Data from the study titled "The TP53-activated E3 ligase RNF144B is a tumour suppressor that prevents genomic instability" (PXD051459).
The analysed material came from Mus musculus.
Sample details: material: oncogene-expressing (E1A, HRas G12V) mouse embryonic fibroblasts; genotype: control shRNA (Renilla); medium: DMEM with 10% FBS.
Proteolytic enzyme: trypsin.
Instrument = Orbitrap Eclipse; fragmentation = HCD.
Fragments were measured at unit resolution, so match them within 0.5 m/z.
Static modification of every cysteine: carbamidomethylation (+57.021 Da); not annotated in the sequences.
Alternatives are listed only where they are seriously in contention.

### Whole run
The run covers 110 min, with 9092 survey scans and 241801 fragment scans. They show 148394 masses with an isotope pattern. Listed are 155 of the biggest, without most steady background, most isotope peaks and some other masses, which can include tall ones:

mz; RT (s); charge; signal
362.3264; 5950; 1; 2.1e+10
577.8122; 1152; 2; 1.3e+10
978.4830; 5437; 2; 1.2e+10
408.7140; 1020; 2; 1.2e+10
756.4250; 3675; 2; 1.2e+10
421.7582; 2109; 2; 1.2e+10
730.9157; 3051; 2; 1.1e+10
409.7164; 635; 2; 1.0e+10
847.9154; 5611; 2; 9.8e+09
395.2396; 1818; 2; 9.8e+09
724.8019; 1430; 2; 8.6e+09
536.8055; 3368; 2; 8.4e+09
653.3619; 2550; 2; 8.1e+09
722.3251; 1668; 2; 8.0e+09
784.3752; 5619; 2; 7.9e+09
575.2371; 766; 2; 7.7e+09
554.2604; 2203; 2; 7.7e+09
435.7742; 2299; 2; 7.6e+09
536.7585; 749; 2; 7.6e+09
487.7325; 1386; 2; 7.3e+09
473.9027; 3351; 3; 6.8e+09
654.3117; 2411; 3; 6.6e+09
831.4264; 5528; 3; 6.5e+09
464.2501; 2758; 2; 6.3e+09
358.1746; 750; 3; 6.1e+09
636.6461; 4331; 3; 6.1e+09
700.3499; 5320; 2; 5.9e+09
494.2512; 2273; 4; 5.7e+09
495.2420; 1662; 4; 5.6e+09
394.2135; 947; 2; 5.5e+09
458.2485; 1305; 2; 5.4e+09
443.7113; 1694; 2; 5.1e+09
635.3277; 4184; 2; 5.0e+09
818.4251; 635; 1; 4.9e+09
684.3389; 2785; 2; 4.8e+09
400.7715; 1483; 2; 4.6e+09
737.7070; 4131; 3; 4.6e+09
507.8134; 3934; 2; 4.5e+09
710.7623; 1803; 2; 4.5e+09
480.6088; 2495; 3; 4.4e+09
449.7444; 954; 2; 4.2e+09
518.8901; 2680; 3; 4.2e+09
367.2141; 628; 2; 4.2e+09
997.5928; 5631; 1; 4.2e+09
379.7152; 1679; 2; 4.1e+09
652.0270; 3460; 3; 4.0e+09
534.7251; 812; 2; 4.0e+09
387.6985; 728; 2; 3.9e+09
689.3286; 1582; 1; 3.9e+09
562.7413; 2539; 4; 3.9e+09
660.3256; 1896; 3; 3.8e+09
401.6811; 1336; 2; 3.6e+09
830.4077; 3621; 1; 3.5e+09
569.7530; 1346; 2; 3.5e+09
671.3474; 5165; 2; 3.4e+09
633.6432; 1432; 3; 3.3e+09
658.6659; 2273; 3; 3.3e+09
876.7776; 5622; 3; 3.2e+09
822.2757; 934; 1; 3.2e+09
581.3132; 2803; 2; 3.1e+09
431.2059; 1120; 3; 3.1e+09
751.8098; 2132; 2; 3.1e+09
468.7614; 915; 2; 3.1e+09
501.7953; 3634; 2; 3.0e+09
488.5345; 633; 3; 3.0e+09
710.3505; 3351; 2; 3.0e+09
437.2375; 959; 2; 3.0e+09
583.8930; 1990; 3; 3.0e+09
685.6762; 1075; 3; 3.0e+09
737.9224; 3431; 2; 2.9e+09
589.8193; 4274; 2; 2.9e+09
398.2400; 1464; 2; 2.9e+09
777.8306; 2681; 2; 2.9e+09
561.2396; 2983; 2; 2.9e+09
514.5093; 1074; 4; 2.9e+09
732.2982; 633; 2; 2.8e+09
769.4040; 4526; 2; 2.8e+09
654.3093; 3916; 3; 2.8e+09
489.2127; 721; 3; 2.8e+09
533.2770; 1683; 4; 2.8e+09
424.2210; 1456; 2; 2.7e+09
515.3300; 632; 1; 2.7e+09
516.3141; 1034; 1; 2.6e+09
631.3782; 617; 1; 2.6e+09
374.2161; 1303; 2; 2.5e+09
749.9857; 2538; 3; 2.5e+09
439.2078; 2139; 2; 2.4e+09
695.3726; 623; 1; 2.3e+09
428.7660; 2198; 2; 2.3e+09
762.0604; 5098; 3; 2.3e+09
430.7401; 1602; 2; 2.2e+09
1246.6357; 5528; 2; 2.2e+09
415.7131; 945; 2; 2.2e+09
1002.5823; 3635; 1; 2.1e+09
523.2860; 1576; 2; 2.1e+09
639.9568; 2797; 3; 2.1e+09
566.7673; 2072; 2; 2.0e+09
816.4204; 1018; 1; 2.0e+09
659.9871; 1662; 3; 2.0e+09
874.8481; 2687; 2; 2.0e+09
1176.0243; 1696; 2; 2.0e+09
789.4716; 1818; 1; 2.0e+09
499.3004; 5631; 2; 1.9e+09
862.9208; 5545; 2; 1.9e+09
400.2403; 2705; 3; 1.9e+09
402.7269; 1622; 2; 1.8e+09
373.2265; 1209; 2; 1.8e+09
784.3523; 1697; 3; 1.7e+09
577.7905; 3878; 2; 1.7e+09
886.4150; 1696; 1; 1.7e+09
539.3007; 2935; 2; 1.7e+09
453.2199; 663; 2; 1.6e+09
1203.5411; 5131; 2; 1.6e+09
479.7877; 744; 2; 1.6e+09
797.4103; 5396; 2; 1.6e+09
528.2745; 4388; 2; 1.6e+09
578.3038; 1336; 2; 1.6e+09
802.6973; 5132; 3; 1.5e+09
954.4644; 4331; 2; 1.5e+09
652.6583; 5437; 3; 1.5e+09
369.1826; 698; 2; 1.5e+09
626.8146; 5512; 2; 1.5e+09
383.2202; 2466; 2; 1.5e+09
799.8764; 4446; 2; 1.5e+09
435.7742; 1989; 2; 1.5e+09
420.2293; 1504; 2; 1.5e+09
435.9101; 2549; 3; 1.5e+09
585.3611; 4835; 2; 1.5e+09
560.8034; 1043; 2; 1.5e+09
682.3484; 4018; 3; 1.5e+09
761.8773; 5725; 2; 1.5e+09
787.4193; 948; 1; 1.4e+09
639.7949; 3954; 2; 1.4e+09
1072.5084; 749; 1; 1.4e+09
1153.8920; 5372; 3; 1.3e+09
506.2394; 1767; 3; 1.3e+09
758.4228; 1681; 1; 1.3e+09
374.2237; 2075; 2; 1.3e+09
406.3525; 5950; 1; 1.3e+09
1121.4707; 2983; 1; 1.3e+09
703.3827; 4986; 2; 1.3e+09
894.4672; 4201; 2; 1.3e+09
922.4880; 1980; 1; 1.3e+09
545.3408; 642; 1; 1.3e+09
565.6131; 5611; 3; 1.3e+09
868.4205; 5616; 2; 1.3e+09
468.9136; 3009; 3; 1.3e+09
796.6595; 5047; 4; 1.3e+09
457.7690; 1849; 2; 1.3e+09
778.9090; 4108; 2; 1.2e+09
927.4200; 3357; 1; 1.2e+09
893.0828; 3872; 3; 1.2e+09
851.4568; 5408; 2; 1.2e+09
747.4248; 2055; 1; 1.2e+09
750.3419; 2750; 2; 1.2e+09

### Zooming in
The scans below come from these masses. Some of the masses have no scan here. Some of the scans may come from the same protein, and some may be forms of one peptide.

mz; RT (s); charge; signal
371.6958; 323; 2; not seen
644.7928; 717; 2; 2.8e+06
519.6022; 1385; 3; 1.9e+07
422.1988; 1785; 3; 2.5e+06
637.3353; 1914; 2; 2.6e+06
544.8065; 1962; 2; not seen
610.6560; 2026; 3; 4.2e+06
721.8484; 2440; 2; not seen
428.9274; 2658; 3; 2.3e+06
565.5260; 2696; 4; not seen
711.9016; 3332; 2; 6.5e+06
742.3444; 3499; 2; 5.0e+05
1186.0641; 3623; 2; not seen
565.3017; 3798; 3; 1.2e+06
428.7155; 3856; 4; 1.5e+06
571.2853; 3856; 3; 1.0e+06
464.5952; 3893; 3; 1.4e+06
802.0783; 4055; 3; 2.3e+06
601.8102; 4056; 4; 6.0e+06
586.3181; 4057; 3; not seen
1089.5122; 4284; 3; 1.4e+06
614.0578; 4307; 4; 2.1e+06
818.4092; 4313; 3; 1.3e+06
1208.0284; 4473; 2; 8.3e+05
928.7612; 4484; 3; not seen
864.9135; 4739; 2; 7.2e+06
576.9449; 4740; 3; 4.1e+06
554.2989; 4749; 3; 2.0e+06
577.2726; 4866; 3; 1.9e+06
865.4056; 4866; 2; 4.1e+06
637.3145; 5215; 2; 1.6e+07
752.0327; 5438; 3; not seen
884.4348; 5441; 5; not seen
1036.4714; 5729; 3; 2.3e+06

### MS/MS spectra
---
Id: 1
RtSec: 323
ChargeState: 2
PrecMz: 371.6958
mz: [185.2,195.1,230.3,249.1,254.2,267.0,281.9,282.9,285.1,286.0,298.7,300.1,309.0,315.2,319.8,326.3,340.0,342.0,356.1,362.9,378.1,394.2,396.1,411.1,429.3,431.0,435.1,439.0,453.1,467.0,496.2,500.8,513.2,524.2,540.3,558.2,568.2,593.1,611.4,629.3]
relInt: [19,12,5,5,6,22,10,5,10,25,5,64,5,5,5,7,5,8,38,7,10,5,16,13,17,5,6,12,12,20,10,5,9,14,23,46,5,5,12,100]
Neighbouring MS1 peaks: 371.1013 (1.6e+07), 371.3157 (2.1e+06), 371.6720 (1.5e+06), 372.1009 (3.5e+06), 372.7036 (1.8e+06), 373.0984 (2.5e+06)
Peak identities:
y5: 558.2
y6 +A: 629.3
y6++: 315.2
b2 +LA: 185.2
b3 +D: 300.1
b6 +GPN: 568.2
y5-H2O or a6: 540.3
What it could be:
1. LADGPNR (0.50)

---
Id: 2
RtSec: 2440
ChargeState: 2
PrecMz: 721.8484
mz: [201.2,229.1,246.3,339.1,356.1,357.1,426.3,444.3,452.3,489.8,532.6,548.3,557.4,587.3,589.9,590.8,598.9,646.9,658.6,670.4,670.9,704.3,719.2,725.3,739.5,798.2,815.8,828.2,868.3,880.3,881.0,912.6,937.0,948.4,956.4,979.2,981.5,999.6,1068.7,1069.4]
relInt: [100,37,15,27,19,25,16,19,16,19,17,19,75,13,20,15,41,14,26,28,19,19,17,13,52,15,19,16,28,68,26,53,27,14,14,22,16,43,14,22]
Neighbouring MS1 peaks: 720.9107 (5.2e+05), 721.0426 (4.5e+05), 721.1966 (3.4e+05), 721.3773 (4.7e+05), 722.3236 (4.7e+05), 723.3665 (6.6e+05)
Peak identities:
y3 +HIS: 356.1
y5 +SN: 557.4
y6 +L: 670.4
y7 +Q: 798.2
y8 +N: 912.6
y9 +S: 999.6
b2 +DL: 229.1
b3 +Q: 357.1
b4 +S: 444.3
y4-H2O: 452.3
y9-H2O: 981.5
y11-H2O++: 598.9
b3-H2O: 339.1
b4-H2O: 426.3
b9-NH3: 956.4
a2: 201.2
b10-H2O or y10-NH3: 1069.4
What it could be:
1. DLQSSNQLSNHIS (0.99)

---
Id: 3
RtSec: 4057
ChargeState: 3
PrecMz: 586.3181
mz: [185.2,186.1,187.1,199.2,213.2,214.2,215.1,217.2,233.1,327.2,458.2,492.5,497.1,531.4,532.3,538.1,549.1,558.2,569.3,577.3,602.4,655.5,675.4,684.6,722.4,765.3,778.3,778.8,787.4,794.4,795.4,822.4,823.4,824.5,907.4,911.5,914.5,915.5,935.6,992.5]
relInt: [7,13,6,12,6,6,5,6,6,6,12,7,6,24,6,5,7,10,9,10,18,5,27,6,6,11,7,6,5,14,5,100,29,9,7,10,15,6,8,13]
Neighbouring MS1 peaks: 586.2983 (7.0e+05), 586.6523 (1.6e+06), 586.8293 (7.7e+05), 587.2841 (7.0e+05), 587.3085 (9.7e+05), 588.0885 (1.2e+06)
Peak identities:
y5: 531.4
y6 +A: 602.4
y7 +Y: 765.3
b7: 675.4
b10 +FIG: 992.5
y2-NH3: 217.2
b11-H2O++: 569.3
y8 or b8: 822.4
y9 or b9: 935.6
y5 isotope: 532.3
What it could be:
1. RFLGSGGFIGYAPSLSK (0.90)

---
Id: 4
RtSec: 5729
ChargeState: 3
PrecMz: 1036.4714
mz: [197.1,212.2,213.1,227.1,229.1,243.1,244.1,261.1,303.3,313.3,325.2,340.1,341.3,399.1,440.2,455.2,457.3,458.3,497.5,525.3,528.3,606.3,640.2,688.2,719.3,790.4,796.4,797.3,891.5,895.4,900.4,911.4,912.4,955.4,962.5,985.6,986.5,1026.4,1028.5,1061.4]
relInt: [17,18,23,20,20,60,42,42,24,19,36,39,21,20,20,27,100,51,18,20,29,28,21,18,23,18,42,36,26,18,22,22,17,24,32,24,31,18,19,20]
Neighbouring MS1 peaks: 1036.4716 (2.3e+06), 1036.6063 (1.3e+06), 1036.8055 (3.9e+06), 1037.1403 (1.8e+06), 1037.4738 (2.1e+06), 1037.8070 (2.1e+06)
Peak identities:
y2 +QN: 261.1
y4 +PV: 457.3
y7 +PNQ: 796.4
y8 +D: 911.4
b4: 313.3
b6 +LV: 525.3
b10: 985.6
y2-H2O: 243.1
y4-NH3: 440.2
What it could be:
1. ALGALVDNCAPGLCPDWEAWDPNQPVQN (0.90)

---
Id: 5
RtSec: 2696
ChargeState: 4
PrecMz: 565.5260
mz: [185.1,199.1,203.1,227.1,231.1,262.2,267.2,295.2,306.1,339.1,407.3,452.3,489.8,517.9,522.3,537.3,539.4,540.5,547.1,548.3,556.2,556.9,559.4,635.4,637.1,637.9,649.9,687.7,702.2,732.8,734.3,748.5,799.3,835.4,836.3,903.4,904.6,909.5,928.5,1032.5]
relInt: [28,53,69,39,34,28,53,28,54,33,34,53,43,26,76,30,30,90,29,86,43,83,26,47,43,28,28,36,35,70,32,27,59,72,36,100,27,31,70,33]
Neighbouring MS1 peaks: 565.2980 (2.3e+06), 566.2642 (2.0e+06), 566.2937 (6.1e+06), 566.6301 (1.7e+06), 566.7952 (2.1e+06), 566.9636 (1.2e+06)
Peak identities:
y4: 548.3
y5 +S: 635.4
y6 +L: 748.5
y9++ +VTE: 539.4
y13++: 799.3
b2 +TP: 199.1
y2-NH3: 295.2
y16+++ or b17+++: 649.9
What it could be:
1. TPLTHLDEDCVTELSVHHR (0.90)

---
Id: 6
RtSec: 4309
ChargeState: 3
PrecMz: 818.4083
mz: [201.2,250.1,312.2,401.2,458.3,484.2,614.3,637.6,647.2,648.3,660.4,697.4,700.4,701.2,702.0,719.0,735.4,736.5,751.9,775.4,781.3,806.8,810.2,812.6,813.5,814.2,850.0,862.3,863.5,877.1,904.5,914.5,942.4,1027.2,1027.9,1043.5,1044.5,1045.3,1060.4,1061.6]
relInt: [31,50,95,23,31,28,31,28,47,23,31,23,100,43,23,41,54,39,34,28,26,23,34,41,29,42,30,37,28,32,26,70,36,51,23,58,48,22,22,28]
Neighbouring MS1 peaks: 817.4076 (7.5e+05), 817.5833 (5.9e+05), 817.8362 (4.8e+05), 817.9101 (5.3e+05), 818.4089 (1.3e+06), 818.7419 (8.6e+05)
Peak identities:
y2 +HR: 312.2
y4 +GD: 484.2
y6 +SE: 700.4
y7 +I: 813.5
y8 +T: 914.5
y9 +E: 1043.5
y17++: 942.4
y19++ +GI: 1027.2
y20+++ +T: 719.0
y21+++ +V: 751.9
b2 +LS: 201.2
b4 +VT: 401.2
b5 +G: 458.3
precursor-H2O+++: 812.6
y6 isotope: 701.2
y9 isotope: 1044.5
What it could be:
1. LSVTGIMGHSVQTVETISEGDHR (0.99)

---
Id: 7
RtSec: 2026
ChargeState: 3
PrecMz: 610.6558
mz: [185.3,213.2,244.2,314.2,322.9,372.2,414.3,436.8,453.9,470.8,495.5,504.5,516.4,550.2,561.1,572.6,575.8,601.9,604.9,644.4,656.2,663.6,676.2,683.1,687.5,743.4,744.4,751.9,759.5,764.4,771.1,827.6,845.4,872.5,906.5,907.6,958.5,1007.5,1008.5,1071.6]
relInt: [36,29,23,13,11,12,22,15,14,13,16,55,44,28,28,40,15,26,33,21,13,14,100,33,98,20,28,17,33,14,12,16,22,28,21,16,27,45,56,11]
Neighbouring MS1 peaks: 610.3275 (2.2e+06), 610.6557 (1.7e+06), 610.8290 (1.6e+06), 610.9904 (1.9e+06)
Peak identities:
y4: 516.4
y5 +K: 644.4
y5++: 322.9
y6 +D: 759.5
y7 +L: 872.5
y7++: 436.8
b5: 572.6
b7 +TA: 744.4
b8 +T: 845.4
b9 +I: 958.5
b10 +L: 1071.6
b14++: 771.1
precursor-H2O+++: 604.9
What it could be:
1. RLCAATATILDKPEDR (0.99)

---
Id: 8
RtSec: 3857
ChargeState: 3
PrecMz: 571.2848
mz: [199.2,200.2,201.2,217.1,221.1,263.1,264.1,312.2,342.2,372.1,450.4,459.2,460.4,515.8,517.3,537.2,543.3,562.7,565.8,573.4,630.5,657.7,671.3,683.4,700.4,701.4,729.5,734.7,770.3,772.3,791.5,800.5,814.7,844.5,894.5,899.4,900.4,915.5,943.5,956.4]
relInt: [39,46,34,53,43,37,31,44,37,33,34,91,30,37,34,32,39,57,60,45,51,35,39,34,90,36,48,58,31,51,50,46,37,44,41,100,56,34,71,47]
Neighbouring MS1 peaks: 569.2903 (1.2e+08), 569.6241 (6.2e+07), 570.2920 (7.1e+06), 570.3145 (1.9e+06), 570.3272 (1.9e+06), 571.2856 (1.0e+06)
Peak identities:
y2 +HR: 312.2
y3 +F: 459.2
y5 +QL: 700.4
y11++: 734.7
b6: 770.3
b7 +E: 899.4
b7++: 450.4
a2: 217.1
y5 isotope: 701.4
b7 isotope: 900.4
What it could be:
1. MLDHCLELQLFHR (0.99)

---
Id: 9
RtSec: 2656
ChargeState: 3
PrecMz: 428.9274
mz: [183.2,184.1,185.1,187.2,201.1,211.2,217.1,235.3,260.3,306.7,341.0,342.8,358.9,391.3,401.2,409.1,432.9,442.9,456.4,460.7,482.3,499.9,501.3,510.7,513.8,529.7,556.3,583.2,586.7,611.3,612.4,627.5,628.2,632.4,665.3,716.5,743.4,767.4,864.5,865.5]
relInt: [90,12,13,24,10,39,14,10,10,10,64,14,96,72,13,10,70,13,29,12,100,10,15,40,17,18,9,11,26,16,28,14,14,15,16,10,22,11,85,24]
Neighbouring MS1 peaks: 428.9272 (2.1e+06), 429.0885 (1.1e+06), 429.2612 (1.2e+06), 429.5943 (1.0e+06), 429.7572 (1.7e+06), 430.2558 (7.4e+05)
Peak identities:
y2 +LK: 260.3
y4 +PV: 456.4
y6++ +SH: 341.0
y7 +S: 767.4
y8 +P: 864.5
y8++: 432.9
y11++ +PPL: 586.7
y11+++: 391.3
b2 +LP: 211.2
b10++: 513.8
a2: 183.2
y10+++ or y3: 358.9
y8 isotope: 865.5
What it could be:
1. LPPLPSSHPVLK (0.99)

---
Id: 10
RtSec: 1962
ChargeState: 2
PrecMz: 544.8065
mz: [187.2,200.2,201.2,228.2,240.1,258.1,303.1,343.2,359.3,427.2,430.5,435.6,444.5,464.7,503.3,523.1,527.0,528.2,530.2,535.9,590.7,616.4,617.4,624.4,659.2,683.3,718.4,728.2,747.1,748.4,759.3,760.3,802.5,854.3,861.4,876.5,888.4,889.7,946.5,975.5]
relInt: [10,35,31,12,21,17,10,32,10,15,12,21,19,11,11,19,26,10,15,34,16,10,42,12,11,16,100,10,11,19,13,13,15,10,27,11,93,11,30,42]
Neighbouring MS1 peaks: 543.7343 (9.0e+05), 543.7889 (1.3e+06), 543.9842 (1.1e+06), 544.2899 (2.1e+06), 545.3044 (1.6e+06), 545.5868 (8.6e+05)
Peak identities:
y2 +QR: 303.1
y4 +NI: 530.2
y5 +S: 617.4
y6 +T: 718.4
y8 +GI: 888.4
y9 +S: 975.5
b3 +LSG: 258.1
b3-H2O: 240.1
a4: 343.2
precursor-H2O++: 535.9
What it could be:
1. LSGITSNIQR (0.99)

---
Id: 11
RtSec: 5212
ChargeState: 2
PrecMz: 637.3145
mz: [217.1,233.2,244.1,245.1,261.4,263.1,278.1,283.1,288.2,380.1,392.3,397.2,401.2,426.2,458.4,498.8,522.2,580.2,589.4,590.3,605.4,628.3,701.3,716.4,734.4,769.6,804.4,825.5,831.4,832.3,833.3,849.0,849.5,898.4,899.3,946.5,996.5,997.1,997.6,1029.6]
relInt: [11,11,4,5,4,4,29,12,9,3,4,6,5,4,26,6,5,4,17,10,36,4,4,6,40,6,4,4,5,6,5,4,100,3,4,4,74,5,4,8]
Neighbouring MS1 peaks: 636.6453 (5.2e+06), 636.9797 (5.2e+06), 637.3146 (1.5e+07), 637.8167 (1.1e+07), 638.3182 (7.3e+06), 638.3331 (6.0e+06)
Peak identities:
y2 +IR: 288.2
y3 +I: 401.2
y4 +G: 458.4
y5 +F: 605.4
y6 +E: 734.4
y7 +D: 849.5
y8 +F: 996.5
y8++: 498.8
b3 +GGY: 278.1
y6-H2O: 716.4
y7-H2O: 831.4
b5-H2O: 522.2
a4: 397.2
precursor-H2O++: 628.3
What it could be:
1. GGYFDEFGIIR (0.99)

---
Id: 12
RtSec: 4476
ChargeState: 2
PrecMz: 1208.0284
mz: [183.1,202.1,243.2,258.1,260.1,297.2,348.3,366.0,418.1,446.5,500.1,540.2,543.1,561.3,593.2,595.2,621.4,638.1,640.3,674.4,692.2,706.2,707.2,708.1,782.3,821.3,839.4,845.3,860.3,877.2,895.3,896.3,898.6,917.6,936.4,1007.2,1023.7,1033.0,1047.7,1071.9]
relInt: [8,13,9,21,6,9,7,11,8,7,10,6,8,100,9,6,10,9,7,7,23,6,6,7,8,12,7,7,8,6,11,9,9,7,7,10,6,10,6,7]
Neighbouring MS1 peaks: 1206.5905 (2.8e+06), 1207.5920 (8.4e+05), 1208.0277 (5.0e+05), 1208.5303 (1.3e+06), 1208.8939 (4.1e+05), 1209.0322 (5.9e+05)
Peak identities:
y5: 561.3
y6 +M: 692.2
y7 +E: 821.3
y8 +D: 936.4
y9 +A: 1007.2
b2 +SN: 202.1
b6: 638.1
b8 +SG: 782.3
b9 +L: 895.3
y2-H2O: 258.1
y5-H2O: 543.1
y6-H2O: 674.4
b7-NH3: 708.1
b9-H2O: 877.2
What it could be:
1. SNYSDASGLGLVDEADEMPSTEK (0.90)

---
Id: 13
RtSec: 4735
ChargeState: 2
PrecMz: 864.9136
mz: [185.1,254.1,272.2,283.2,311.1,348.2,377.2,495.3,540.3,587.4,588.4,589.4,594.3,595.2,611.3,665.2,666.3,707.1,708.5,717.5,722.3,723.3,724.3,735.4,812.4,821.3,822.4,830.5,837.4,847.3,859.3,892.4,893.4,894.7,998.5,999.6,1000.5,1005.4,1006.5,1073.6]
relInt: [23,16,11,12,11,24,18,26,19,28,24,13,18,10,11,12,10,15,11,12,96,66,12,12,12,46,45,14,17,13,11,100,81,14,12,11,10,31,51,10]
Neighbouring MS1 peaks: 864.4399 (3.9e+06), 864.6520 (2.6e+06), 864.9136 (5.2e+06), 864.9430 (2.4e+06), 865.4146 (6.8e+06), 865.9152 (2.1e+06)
Peak identities:
y4: 594.3
y5 +A: 665.2
y6 +G: 722.3
y7 +V: 821.3
y8 +A: 892.4
y9 +I: 1005.4
b2 +LA: 185.1
b3 +Y: 348.2
b6 +FND: 724.3
b7 +I: 837.4
b4 or y3: 495.3
What it could be:
1. LAYFNDIAVGAVCCR (0.99)

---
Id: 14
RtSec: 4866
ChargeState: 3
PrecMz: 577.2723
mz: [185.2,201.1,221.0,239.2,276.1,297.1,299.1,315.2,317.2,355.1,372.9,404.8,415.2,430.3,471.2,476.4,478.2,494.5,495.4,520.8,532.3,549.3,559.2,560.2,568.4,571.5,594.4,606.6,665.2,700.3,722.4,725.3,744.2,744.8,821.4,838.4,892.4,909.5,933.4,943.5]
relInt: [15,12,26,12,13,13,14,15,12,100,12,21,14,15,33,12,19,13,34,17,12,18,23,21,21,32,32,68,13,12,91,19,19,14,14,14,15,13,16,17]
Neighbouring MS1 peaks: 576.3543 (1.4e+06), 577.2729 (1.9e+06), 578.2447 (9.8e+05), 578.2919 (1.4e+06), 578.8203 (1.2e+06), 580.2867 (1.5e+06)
Against scan 13, this peptide measures about 0.98 Da heavier. Shared peaks include scan 13's b2, y4, y5, y6, y7 and y8.
Peak identities:
y4: 594.4
y5 +A: 665.2
y6 +G: 722.4
y7 +V: 821.4
y8 +A: 892.4
b2 +LA: 185.2
b6: 725.3
b7 +I: 838.4
b8 +A: 909.5
y2-H2O: 317.2
y3 or b4: 495.4
precursor-H2O+++: 571.5
What it could be:
1. LAYFN[+0.9840]DIAVGAVCCR (0.95)

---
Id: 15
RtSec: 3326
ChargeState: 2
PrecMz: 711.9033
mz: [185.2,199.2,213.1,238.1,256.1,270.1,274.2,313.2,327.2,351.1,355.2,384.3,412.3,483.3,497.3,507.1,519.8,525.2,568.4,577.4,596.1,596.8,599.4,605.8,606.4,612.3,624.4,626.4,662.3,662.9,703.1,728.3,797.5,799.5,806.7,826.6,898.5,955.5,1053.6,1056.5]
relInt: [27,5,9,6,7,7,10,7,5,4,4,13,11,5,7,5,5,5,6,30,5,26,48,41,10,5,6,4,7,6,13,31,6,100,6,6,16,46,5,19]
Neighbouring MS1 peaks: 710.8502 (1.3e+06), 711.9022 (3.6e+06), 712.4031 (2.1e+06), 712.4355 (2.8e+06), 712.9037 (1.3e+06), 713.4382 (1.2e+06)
Peak identities:
y2 +VR: 274.2
y5 +PVE: 599.4
y6 +E: 728.3
y7 +A: 799.5
y8 +V: 898.5
y9 +G: 955.5
y10 +T: 1056.5
y11++ +P: 577.4
y12++ +G: 605.8
y13++ +L: 662.3
b2 +VL: 213.1
b3 +G: 270.1
b6 +PTG: 525.2
b7 +V: 624.4
y2-H2O: 256.1
y10-H2O++: 519.8
y11-H2O++: 568.4
y12-H2O++: 596.8
b6-H2O: 507.1
b7-H2O: 606.4
a2: 185.2
a6: 497.3
precursor-H2O++: 703.1
What it could be:
1. VLGPTGVAEPVEVR (0.99)

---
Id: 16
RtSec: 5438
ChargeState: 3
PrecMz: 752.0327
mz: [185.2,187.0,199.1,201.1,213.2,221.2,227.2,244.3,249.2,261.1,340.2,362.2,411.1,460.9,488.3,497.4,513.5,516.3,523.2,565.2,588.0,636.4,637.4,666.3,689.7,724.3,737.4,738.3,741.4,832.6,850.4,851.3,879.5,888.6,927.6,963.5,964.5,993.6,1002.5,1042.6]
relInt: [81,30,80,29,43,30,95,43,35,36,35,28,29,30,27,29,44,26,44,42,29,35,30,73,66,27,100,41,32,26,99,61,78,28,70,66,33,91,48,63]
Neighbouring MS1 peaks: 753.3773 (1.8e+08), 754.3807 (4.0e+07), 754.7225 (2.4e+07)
Peak identities:
y5: 565.2
y6 +T: 666.3
y7 +A: 737.4
y8 +L: 850.4
y9 +I: 963.5
b4: 488.3
b17++: 888.6
b17-H2O++: 879.5
a2: 187.0
y7 isotope: 738.3
y8 isotope: 851.3
y9 isotope: 964.5
What it could be:
1. VDLCSVTEGTEVILATSSDEK as its M+1 isotope (0.90)

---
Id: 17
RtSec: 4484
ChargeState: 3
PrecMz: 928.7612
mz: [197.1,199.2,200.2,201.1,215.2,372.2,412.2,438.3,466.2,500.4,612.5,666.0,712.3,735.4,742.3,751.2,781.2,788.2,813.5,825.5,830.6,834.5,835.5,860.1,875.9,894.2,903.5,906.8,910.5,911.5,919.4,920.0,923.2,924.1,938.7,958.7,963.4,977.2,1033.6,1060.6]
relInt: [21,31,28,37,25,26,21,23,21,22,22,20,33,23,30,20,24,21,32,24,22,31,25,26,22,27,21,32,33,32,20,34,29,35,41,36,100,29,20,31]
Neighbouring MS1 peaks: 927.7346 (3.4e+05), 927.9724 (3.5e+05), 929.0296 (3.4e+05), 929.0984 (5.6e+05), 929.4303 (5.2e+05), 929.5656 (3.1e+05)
Peak identities:
y7: 834.5
y8 +E: 963.4
b3 +ELE: 372.2
b12++: 712.3
b18++: 1033.6
a2: 215.2
What it could be:
1. ELENIEEHQSVDIATLEDEAEENK (0.90)

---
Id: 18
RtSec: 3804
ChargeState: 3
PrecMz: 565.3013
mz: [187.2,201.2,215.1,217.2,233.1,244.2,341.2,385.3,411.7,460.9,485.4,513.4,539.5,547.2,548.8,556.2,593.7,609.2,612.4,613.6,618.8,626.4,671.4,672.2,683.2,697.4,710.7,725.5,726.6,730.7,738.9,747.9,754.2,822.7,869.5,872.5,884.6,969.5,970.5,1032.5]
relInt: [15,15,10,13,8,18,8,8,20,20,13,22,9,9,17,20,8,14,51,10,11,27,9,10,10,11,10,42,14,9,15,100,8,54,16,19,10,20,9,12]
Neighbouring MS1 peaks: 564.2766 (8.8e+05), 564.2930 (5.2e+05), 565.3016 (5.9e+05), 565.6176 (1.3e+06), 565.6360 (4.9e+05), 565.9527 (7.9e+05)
Peak identities:
y4: 539.5
y5 +S: 626.4
y7 +PV: 822.7
y7++: 411.7
b3 +RLN[+0.9840]: 385.3
b4 +Q: 513.4
b5 +V: 612.4
b7 +IF: 872.5
y2-H2O: 244.2
y5-NH3: 609.2
y8++ or b8++: 485.4
y6 or b6: 725.5
y8 or b8: 969.5
What it could be:
1. RLN[+0.9840]QVIFPVSYNDK (0.95)

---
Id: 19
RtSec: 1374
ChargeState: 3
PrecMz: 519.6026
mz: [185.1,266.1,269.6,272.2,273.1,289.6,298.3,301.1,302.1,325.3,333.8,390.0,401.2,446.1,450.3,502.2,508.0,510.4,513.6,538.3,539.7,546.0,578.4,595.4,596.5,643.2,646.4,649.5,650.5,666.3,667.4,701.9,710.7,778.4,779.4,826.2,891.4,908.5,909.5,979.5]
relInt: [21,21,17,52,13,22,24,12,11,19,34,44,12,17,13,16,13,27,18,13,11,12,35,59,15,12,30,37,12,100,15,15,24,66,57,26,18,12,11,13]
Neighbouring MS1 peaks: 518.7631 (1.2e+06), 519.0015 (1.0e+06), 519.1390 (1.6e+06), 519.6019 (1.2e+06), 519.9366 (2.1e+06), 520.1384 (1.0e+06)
Peak identities:
y2 +PR: 272.2
y3 +E: 401.2
y4 +H: 538.3
y5 +G: 595.4
y5++: 298.3
y6 +A: 666.3
y6++: 333.8
y8 +EI: 908.5
y9 +A: 979.5
y12++ +ALQ: 646.4
y13++ +Q: 710.7
b2 +HQ: 266.1
b4 +AL: 450.3
b5 +Q: 578.4
b5++: 289.6
b6 +A: 649.5
b6++: 325.3
b7 +E: 778.4
b8 +I: 891.4
b10++ +AG: 510.4
b12++ +HE: 643.2
b7++ or y7++: 390.0
y5 isotope: 596.5
b6 isotope: 650.5
y6 isotope: 667.4
What it could be:
1. HQALQAEIAGHEPR (0.99)

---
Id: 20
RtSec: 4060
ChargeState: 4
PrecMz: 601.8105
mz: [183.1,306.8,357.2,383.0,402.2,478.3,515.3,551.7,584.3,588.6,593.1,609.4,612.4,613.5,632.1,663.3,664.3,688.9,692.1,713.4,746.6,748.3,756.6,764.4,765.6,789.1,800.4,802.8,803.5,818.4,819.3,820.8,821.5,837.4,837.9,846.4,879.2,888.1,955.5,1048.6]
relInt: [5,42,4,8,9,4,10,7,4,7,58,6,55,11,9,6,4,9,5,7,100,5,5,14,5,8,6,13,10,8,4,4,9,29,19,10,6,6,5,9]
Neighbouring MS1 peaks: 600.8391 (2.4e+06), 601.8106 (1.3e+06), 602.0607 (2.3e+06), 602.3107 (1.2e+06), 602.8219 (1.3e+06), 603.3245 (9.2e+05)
Peak identities:
y3 +QVR: 402.2
y4 +I: 515.3
y5 +P: 612.4
y5++: 306.8
y6 +T: 713.4
y6++: 357.2
b7: 818.4
b8 +H: 955.5
b8++: 478.3
b10++ +FC: 632.1
b12++ +GG: 688.9
b13++ +D: 746.6
b14++ +L: 802.8
b15++ +S: 846.4
b15-H2O++: 837.4
y5 isotope: 613.5
b7 isotope: 819.3
What it could be:
1. RFSVSLQHFCGGDLSTPIQVR (0.99)

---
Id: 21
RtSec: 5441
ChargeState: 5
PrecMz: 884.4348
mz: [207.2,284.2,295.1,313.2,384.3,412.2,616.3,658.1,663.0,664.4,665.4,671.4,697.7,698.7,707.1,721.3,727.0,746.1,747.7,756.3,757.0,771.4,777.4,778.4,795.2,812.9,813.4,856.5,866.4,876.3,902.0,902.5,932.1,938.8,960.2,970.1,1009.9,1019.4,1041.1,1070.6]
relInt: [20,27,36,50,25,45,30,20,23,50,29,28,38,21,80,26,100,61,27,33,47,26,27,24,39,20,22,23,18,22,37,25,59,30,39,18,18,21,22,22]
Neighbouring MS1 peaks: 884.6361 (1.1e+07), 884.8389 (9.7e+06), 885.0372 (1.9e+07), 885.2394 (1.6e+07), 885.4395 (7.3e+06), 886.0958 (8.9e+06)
Peak identities:
y2 +HK: 284.2
y6: 664.4
y7 +L: 777.4
y8 +V: 876.3
y10 +GH: 1070.6
y12++ +ED: 658.1
y14++ +NI: 771.4
y16++ +NF: 902.0
y18++ +YD: 1041.1
y19+++ +P: 727.0
y20+++ +G: 746.1
y25+++: 932.1
b11++: 671.4
b12++ +A: 707.1
b13++ +V: 756.3
b14++ +I: 812.9
a2: 207.2
y6 isotope: 665.4
What it could be:
1. AYFQQHGCTFTAVIPTNVFGPYDNFNIEDGHVLPGLIHK as its M+1 isotope (0.45)
2. AYFQQHGCTFTAVIPTN[+0.9840]VFGPYDNFNIEDGHVLPGLIHK (0.25)
3. AYFQQHGCTFTAVIPTNVFGPYDN[+0.9840]FNIEDGHVLPGLIHK (0.10)

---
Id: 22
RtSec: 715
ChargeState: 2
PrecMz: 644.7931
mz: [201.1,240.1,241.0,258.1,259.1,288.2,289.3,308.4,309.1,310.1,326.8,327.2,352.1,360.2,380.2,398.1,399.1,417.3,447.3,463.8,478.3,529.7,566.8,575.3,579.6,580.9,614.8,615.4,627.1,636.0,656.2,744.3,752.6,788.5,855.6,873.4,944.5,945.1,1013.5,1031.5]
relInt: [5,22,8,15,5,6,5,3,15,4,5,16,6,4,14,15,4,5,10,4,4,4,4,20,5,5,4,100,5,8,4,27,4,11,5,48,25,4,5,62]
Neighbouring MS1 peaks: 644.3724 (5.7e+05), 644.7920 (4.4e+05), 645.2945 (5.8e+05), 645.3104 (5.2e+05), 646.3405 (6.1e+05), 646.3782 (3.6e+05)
Peak identities:
y4: 360.2
y5 +S: 447.3
y7 +PA: 615.4
y7++: 308.4
y8 +E: 744.3
y9 +E: 873.4
y10 +A: 944.5
y11 +S: 1031.5
b2 +EQ: 258.1
y9-H2O: 855.6
y11-H2O: 1013.5
b2-H2O: 240.1
b3-H2O: 327.2
b4-H2O: 398.1
precursor-H2O++: 636.0
What it could be:
1. EQSAEEPASAGGR (0.99)

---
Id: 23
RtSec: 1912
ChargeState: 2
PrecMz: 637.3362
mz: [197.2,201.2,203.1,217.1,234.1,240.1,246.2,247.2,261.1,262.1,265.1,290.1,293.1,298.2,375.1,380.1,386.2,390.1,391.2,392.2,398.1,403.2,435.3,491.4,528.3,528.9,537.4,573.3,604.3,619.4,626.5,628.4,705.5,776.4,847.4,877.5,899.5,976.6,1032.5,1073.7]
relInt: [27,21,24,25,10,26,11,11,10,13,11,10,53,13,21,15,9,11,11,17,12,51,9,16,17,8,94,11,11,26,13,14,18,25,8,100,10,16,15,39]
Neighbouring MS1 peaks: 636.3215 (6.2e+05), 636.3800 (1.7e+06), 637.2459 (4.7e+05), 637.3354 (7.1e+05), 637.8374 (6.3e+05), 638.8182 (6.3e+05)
Peak identities:
y4: 491.4
y5 +L: 604.3
y6 +T: 705.5
y7 +A: 776.4
y8 +T: 877.5
y9 +V: 976.6
y10 +P: 1073.7
y10++: 537.4
b2 +AE: 201.2
b3 +P: 298.2
precursor-H2O++: 628.4
What it could be:
1. AEPVTATLSEQK (0.99)

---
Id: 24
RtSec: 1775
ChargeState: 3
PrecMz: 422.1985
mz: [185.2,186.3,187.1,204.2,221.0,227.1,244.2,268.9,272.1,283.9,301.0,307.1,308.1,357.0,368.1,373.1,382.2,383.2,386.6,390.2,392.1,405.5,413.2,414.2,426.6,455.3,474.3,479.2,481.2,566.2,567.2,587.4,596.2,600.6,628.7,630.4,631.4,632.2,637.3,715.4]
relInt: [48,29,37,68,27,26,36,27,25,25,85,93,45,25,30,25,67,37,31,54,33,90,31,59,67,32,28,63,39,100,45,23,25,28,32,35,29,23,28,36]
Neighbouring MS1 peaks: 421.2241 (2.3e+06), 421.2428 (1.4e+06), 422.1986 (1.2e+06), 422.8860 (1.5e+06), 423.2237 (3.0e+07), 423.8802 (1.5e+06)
Peak identities:
y2 +CK: 307.1
y4 +GD: 479.2
y5 +S: 566.2
y5++: 283.9
y6 +A: 637.3
b3 +LMH: 382.2
b4 +V: 481.2
b2-H2O: 227.1
y5 isotope: 567.2
What it could be:
1. LMHVFASGDCK (0.99)

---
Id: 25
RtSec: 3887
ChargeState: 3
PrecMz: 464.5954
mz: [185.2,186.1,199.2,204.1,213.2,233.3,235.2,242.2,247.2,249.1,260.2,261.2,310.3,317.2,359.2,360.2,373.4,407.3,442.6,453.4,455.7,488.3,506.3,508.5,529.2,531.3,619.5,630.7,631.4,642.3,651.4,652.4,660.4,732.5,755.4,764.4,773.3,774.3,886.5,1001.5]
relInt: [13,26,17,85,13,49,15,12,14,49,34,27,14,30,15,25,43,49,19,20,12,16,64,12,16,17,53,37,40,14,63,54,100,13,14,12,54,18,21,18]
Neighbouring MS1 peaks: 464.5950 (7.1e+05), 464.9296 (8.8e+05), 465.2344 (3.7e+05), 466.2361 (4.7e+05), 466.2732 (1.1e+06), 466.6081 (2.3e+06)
Peak identities:
y2 +IK: 260.2
y3 +F: 407.3
y3++: 204.1
y4 +V: 506.3
y5 +L: 619.5
y5++: 310.3
y6 +I: 732.5
y10++: 630.7
b4: 531.3
b5 +E: 660.4
b6 +I: 773.3
b7 +L: 886.5
y2-H2O: 242.2
y4-H2O: 488.3
b5-H2O: 642.3
b6 isotope: 774.3
What it could be:
1. MNREEILVFIK (0.99)

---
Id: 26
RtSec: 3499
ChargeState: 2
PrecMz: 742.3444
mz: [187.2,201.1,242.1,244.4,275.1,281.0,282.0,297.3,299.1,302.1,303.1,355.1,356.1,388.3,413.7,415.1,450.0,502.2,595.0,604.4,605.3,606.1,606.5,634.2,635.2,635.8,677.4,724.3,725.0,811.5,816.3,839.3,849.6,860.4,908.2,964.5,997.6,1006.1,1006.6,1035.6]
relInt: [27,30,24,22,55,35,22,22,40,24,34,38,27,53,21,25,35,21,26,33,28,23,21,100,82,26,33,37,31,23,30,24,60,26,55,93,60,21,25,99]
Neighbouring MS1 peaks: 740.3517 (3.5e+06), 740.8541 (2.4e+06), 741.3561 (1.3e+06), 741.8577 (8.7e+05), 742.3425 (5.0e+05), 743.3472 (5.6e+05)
Peak identities:
y3 +AGR: 303.1
y4 +F: 450.0
y6 +QV: 677.4
y8 +GD: 849.6
y9 +D: 964.5
y10 +A: 1035.6
b2 +EA: 201.1
b5-H2O: 502.2
What it could be:
1. EAFTADGDQVFAGR (0.99)

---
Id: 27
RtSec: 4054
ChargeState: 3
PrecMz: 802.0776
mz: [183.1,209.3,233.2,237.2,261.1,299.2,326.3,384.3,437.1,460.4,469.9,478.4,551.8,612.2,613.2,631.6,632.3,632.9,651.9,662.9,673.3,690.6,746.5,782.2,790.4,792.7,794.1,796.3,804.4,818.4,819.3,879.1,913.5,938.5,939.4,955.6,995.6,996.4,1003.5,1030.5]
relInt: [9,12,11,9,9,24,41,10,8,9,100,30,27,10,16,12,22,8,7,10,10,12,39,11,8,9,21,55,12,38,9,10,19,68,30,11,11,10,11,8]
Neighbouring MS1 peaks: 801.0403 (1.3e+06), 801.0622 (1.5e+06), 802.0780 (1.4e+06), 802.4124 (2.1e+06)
The same neutral mass as scan 20, in a different charge state and at about the same time. Recurring here: scan 20's b7, b8, b8++, b10++, b13++ and y5.
Peak identities:
y5: 612.2
y8 +LST: 913.5
b6: 690.6
b7 +Q: 818.4
b8 +H: 955.6
b8++: 478.4
b9++ +F: 551.8
b10++ +C: 632.3
b13++ +GGD: 746.5
y3-H2O: 384.3
b6-NH3: 673.3
b8-NH3: 938.5
a7: 790.4
y14++ or b14-H2O++: 794.1
precursor-H2O+++: 796.3
b7 isotope: 819.3
b8-NH3 isotope: 939.4
What it could be:
1. RFSVSLQHFCGGDLSTPIQVR (0.90)

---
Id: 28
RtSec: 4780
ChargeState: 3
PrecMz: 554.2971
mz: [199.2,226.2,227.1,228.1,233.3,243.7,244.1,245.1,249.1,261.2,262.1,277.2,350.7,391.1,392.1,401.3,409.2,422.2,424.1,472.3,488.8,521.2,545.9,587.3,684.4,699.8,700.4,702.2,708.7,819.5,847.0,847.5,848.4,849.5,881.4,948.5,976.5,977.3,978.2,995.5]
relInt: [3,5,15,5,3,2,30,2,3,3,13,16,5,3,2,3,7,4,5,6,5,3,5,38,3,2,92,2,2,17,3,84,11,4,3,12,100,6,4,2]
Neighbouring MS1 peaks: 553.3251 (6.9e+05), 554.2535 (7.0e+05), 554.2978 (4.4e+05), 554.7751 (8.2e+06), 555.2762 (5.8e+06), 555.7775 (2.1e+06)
Peak identities:
y13++: 700.4
b2 +ME: 261.2
b7: 847.5
b10++ +LPD: 587.3
y7-NH3: 684.4
b7 isotope: 848.4
What it could be:
1. MEMKTILLPDLGSGR (0.90)

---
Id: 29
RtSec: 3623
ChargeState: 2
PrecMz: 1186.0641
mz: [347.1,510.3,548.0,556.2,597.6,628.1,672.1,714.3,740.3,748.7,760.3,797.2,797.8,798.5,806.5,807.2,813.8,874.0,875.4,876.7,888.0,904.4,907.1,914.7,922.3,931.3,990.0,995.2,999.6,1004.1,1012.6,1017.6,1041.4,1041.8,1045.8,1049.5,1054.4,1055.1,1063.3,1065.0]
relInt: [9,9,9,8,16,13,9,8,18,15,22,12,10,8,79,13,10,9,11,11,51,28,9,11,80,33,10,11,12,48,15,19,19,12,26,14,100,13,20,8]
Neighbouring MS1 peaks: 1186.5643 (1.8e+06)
Peak identities:
y3 +TVK: 347.1
y4 +Y: 510.3
y5 +S: 597.6
y6 +Y: 760.3
y7 +D: 875.4
y8 +H: 1012.6
b8: 904.4
b9 +I: 1017.6
b14++: 806.5
b15++ +Y: 888.0
b16++ +S: 931.3
What it could be:
1. GEAVRDFEIIDNHDYSYTVK (0.99)

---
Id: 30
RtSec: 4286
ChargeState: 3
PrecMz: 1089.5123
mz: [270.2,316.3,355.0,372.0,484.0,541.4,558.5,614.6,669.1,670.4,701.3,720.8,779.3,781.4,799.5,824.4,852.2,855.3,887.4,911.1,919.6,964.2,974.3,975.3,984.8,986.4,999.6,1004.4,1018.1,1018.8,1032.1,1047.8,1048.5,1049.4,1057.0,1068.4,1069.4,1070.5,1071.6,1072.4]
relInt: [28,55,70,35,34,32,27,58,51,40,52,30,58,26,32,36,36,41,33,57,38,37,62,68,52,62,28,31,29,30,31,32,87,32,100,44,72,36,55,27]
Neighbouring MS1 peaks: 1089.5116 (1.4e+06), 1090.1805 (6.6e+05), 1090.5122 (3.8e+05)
Peak identities:
y5: 614.6
y7 +PL: 824.4
y17++: 919.6
y20++ +GAE: 1048.5
b3 +EGE: 316.3
b9: 1004.4
What it could be:
1. EGEWGQEGMPAGAEGGCEVGGQIRPLPEQLK (0.60)

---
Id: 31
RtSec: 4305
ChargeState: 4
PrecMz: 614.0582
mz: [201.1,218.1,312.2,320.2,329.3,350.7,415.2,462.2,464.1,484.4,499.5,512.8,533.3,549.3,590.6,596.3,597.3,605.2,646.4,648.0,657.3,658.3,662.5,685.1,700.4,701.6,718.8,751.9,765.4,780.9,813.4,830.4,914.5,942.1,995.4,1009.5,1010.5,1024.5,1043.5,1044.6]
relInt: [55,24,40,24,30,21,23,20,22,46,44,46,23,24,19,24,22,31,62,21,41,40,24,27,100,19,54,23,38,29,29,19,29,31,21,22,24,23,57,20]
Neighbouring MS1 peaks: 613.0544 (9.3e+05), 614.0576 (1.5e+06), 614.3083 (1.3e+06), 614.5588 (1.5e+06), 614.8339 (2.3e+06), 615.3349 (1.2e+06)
The same neutral mass as scan 6, at another charge and at about the same time. Shared peaks include that scan's y4, y6, y7, y8, y9, y17++, y20+++ and y21+++.
Peak identities:
y2 +HR: 312.2
y4 +GD: 484.4
y6 +SE: 700.4
y6++: 350.7
y7 +I: 813.4
y8 +T: 914.5
y9 +E: 1043.5
y11+++ +TV: 415.2
y17++: 942.1
y19+++ +GI: 685.1
y20+++ +T: 718.8
y21+++ +V: 751.9
y22+++ +S: 780.9
b2 +LS: 201.1
y5-NH3: 596.3
y9 isotope: 1044.6
What it could be:
1. LSVTGIMGHSVQTVETISEGDHR (0.99)

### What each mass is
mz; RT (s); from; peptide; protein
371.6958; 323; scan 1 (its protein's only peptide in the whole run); LADGPNR (uncertain); Ssc5d, if the peptide is right (rests on one peptide)
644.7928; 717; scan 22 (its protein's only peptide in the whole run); EQSAEEPASAGGR; Gcfc2 (rests on one peptide)
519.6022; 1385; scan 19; HQALQAEIAGHEPR; Sptan1
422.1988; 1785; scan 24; LMHVFASGDCK; Gemin6
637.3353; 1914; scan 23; AEPVTATLSEQK; Nat9
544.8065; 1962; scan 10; LSGITSNIQR; Arhgap31
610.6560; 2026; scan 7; RLCAATATILDKPEDR; Ddt
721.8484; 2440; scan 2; DLQSSNQLSNHIS; G6pdx (or a close relative)
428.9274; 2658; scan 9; LPPLPSSHPVLK; Tom1l1
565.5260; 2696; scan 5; TPLTHLDEDCVTELSVHHR; Melk
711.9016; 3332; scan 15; VLGPTGVAEPVEVR; Flnc
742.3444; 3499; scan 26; EAFTADGDQVFAGR; Smc6
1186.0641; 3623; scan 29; GEAVRDFEIIDNHDYSYTVK; Flnc
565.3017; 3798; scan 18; RLN[+0.9840]QVIFPVSYNDK; Naa50
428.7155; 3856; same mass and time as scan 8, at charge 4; MLDHCLELQLFHR; Sptan1
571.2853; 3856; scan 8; MLDHCLELQLFHR; Sptan1
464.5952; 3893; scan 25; MNREEILVFIK; Rabggtb
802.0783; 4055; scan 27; RFSVSLQHFCGGDLSTPIQVR; Cpne1
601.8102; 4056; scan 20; RFSVSLQHFCGGDLSTPIQVR; Cpne1
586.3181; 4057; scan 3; RFLGSGGFIGYAPSLSK; Plod1
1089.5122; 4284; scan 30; EGEWGQEGMPAGAEGGCEVGGQIRPLPEQLK (uncertain); Arhgap31, if the peptide is right
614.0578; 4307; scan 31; LSVTGIMGHSVQTVETISEGDHR; Gemin6
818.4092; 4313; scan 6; LSVTGIMGHSVQTVETISEGDHR; Gemin6
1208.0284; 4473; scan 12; SNYSDASGLGLVDEADEMPSTEK; Flnc
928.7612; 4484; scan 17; ELENIEEHQSVDIATLEDEAEENK; Smc6
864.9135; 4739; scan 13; LAYFNDIAVGAVCCR; Naa50
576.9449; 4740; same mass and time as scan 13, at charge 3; LAYFNDIAVGAVCCR; Naa50
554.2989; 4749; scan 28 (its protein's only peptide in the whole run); MEMKTILLPDLGSGR; Schizophrenia-and bipolar disorder-associated protein G72 isoform 2 (H6U1G7) (rests on one peptide)
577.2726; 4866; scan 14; LAYFN[+0.9840]DIAVGAVCCR; Naa50
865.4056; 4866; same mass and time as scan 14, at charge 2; LAYFN[+0.9840]DIAVGAVCCR; Naa50
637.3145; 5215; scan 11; GGYFDEFGIIR; G6pdx (or a close relative)
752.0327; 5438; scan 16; VDLCSVTEGTEVILATSSDEK as its M+1 isotope; Ift25
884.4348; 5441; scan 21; AYFQQHGCTFTAVIPTNVFGPYDNFNIEDGHVLPGLIHK as its M+1 isotope (only a guess); Gfus, if the peptide is right
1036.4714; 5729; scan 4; ALGALVDNCAPGLCPDWEAWDPNQPVQN; Flnc

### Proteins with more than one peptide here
- Scans 2 and 11: 2 peptides of Glucose-6-phosphate 1-dehydrogenase X (G6pdx, Q00612). These scans cover residues 176-188 and 247-257 of its 515 residues. Each could also come from a close relative.
- Scans 4, 12, 15 and 29: 4 peptides of Filamin-C (Flnc, Q8VHX6). These scans cover residues 5-27, 191-218, 913-932 and 1482-1495 of its 2726 residues.
- Scans 6, 24 and 31: 2 peptides of Gem-associated protein 6 (Gemin6, Q9CX53). These scans cover residues 54-76 and 81-91 of its 166 residues.
- Scans 8 and 19: 2 peptides of Spectrin alpha chain, non-erythrocytic 1 (Sptan1, P16546). These scans cover residues 826-839 and 1440-1452 of its 2472 residues.
- Scans 13, 14 and 18: 2 peptides of N-alpha-acetyltransferase 50 (Naa50, Q6PGB6). These scans cover residues 21-34 and 48-62 of its 169 residues.
- Scans 17 and 26: 2 peptides of Structural maintenance of chromosomes protein 6 (Smc6, Q924W5). These scans cover residues 641-654 and 732-755 of its 1097 residues.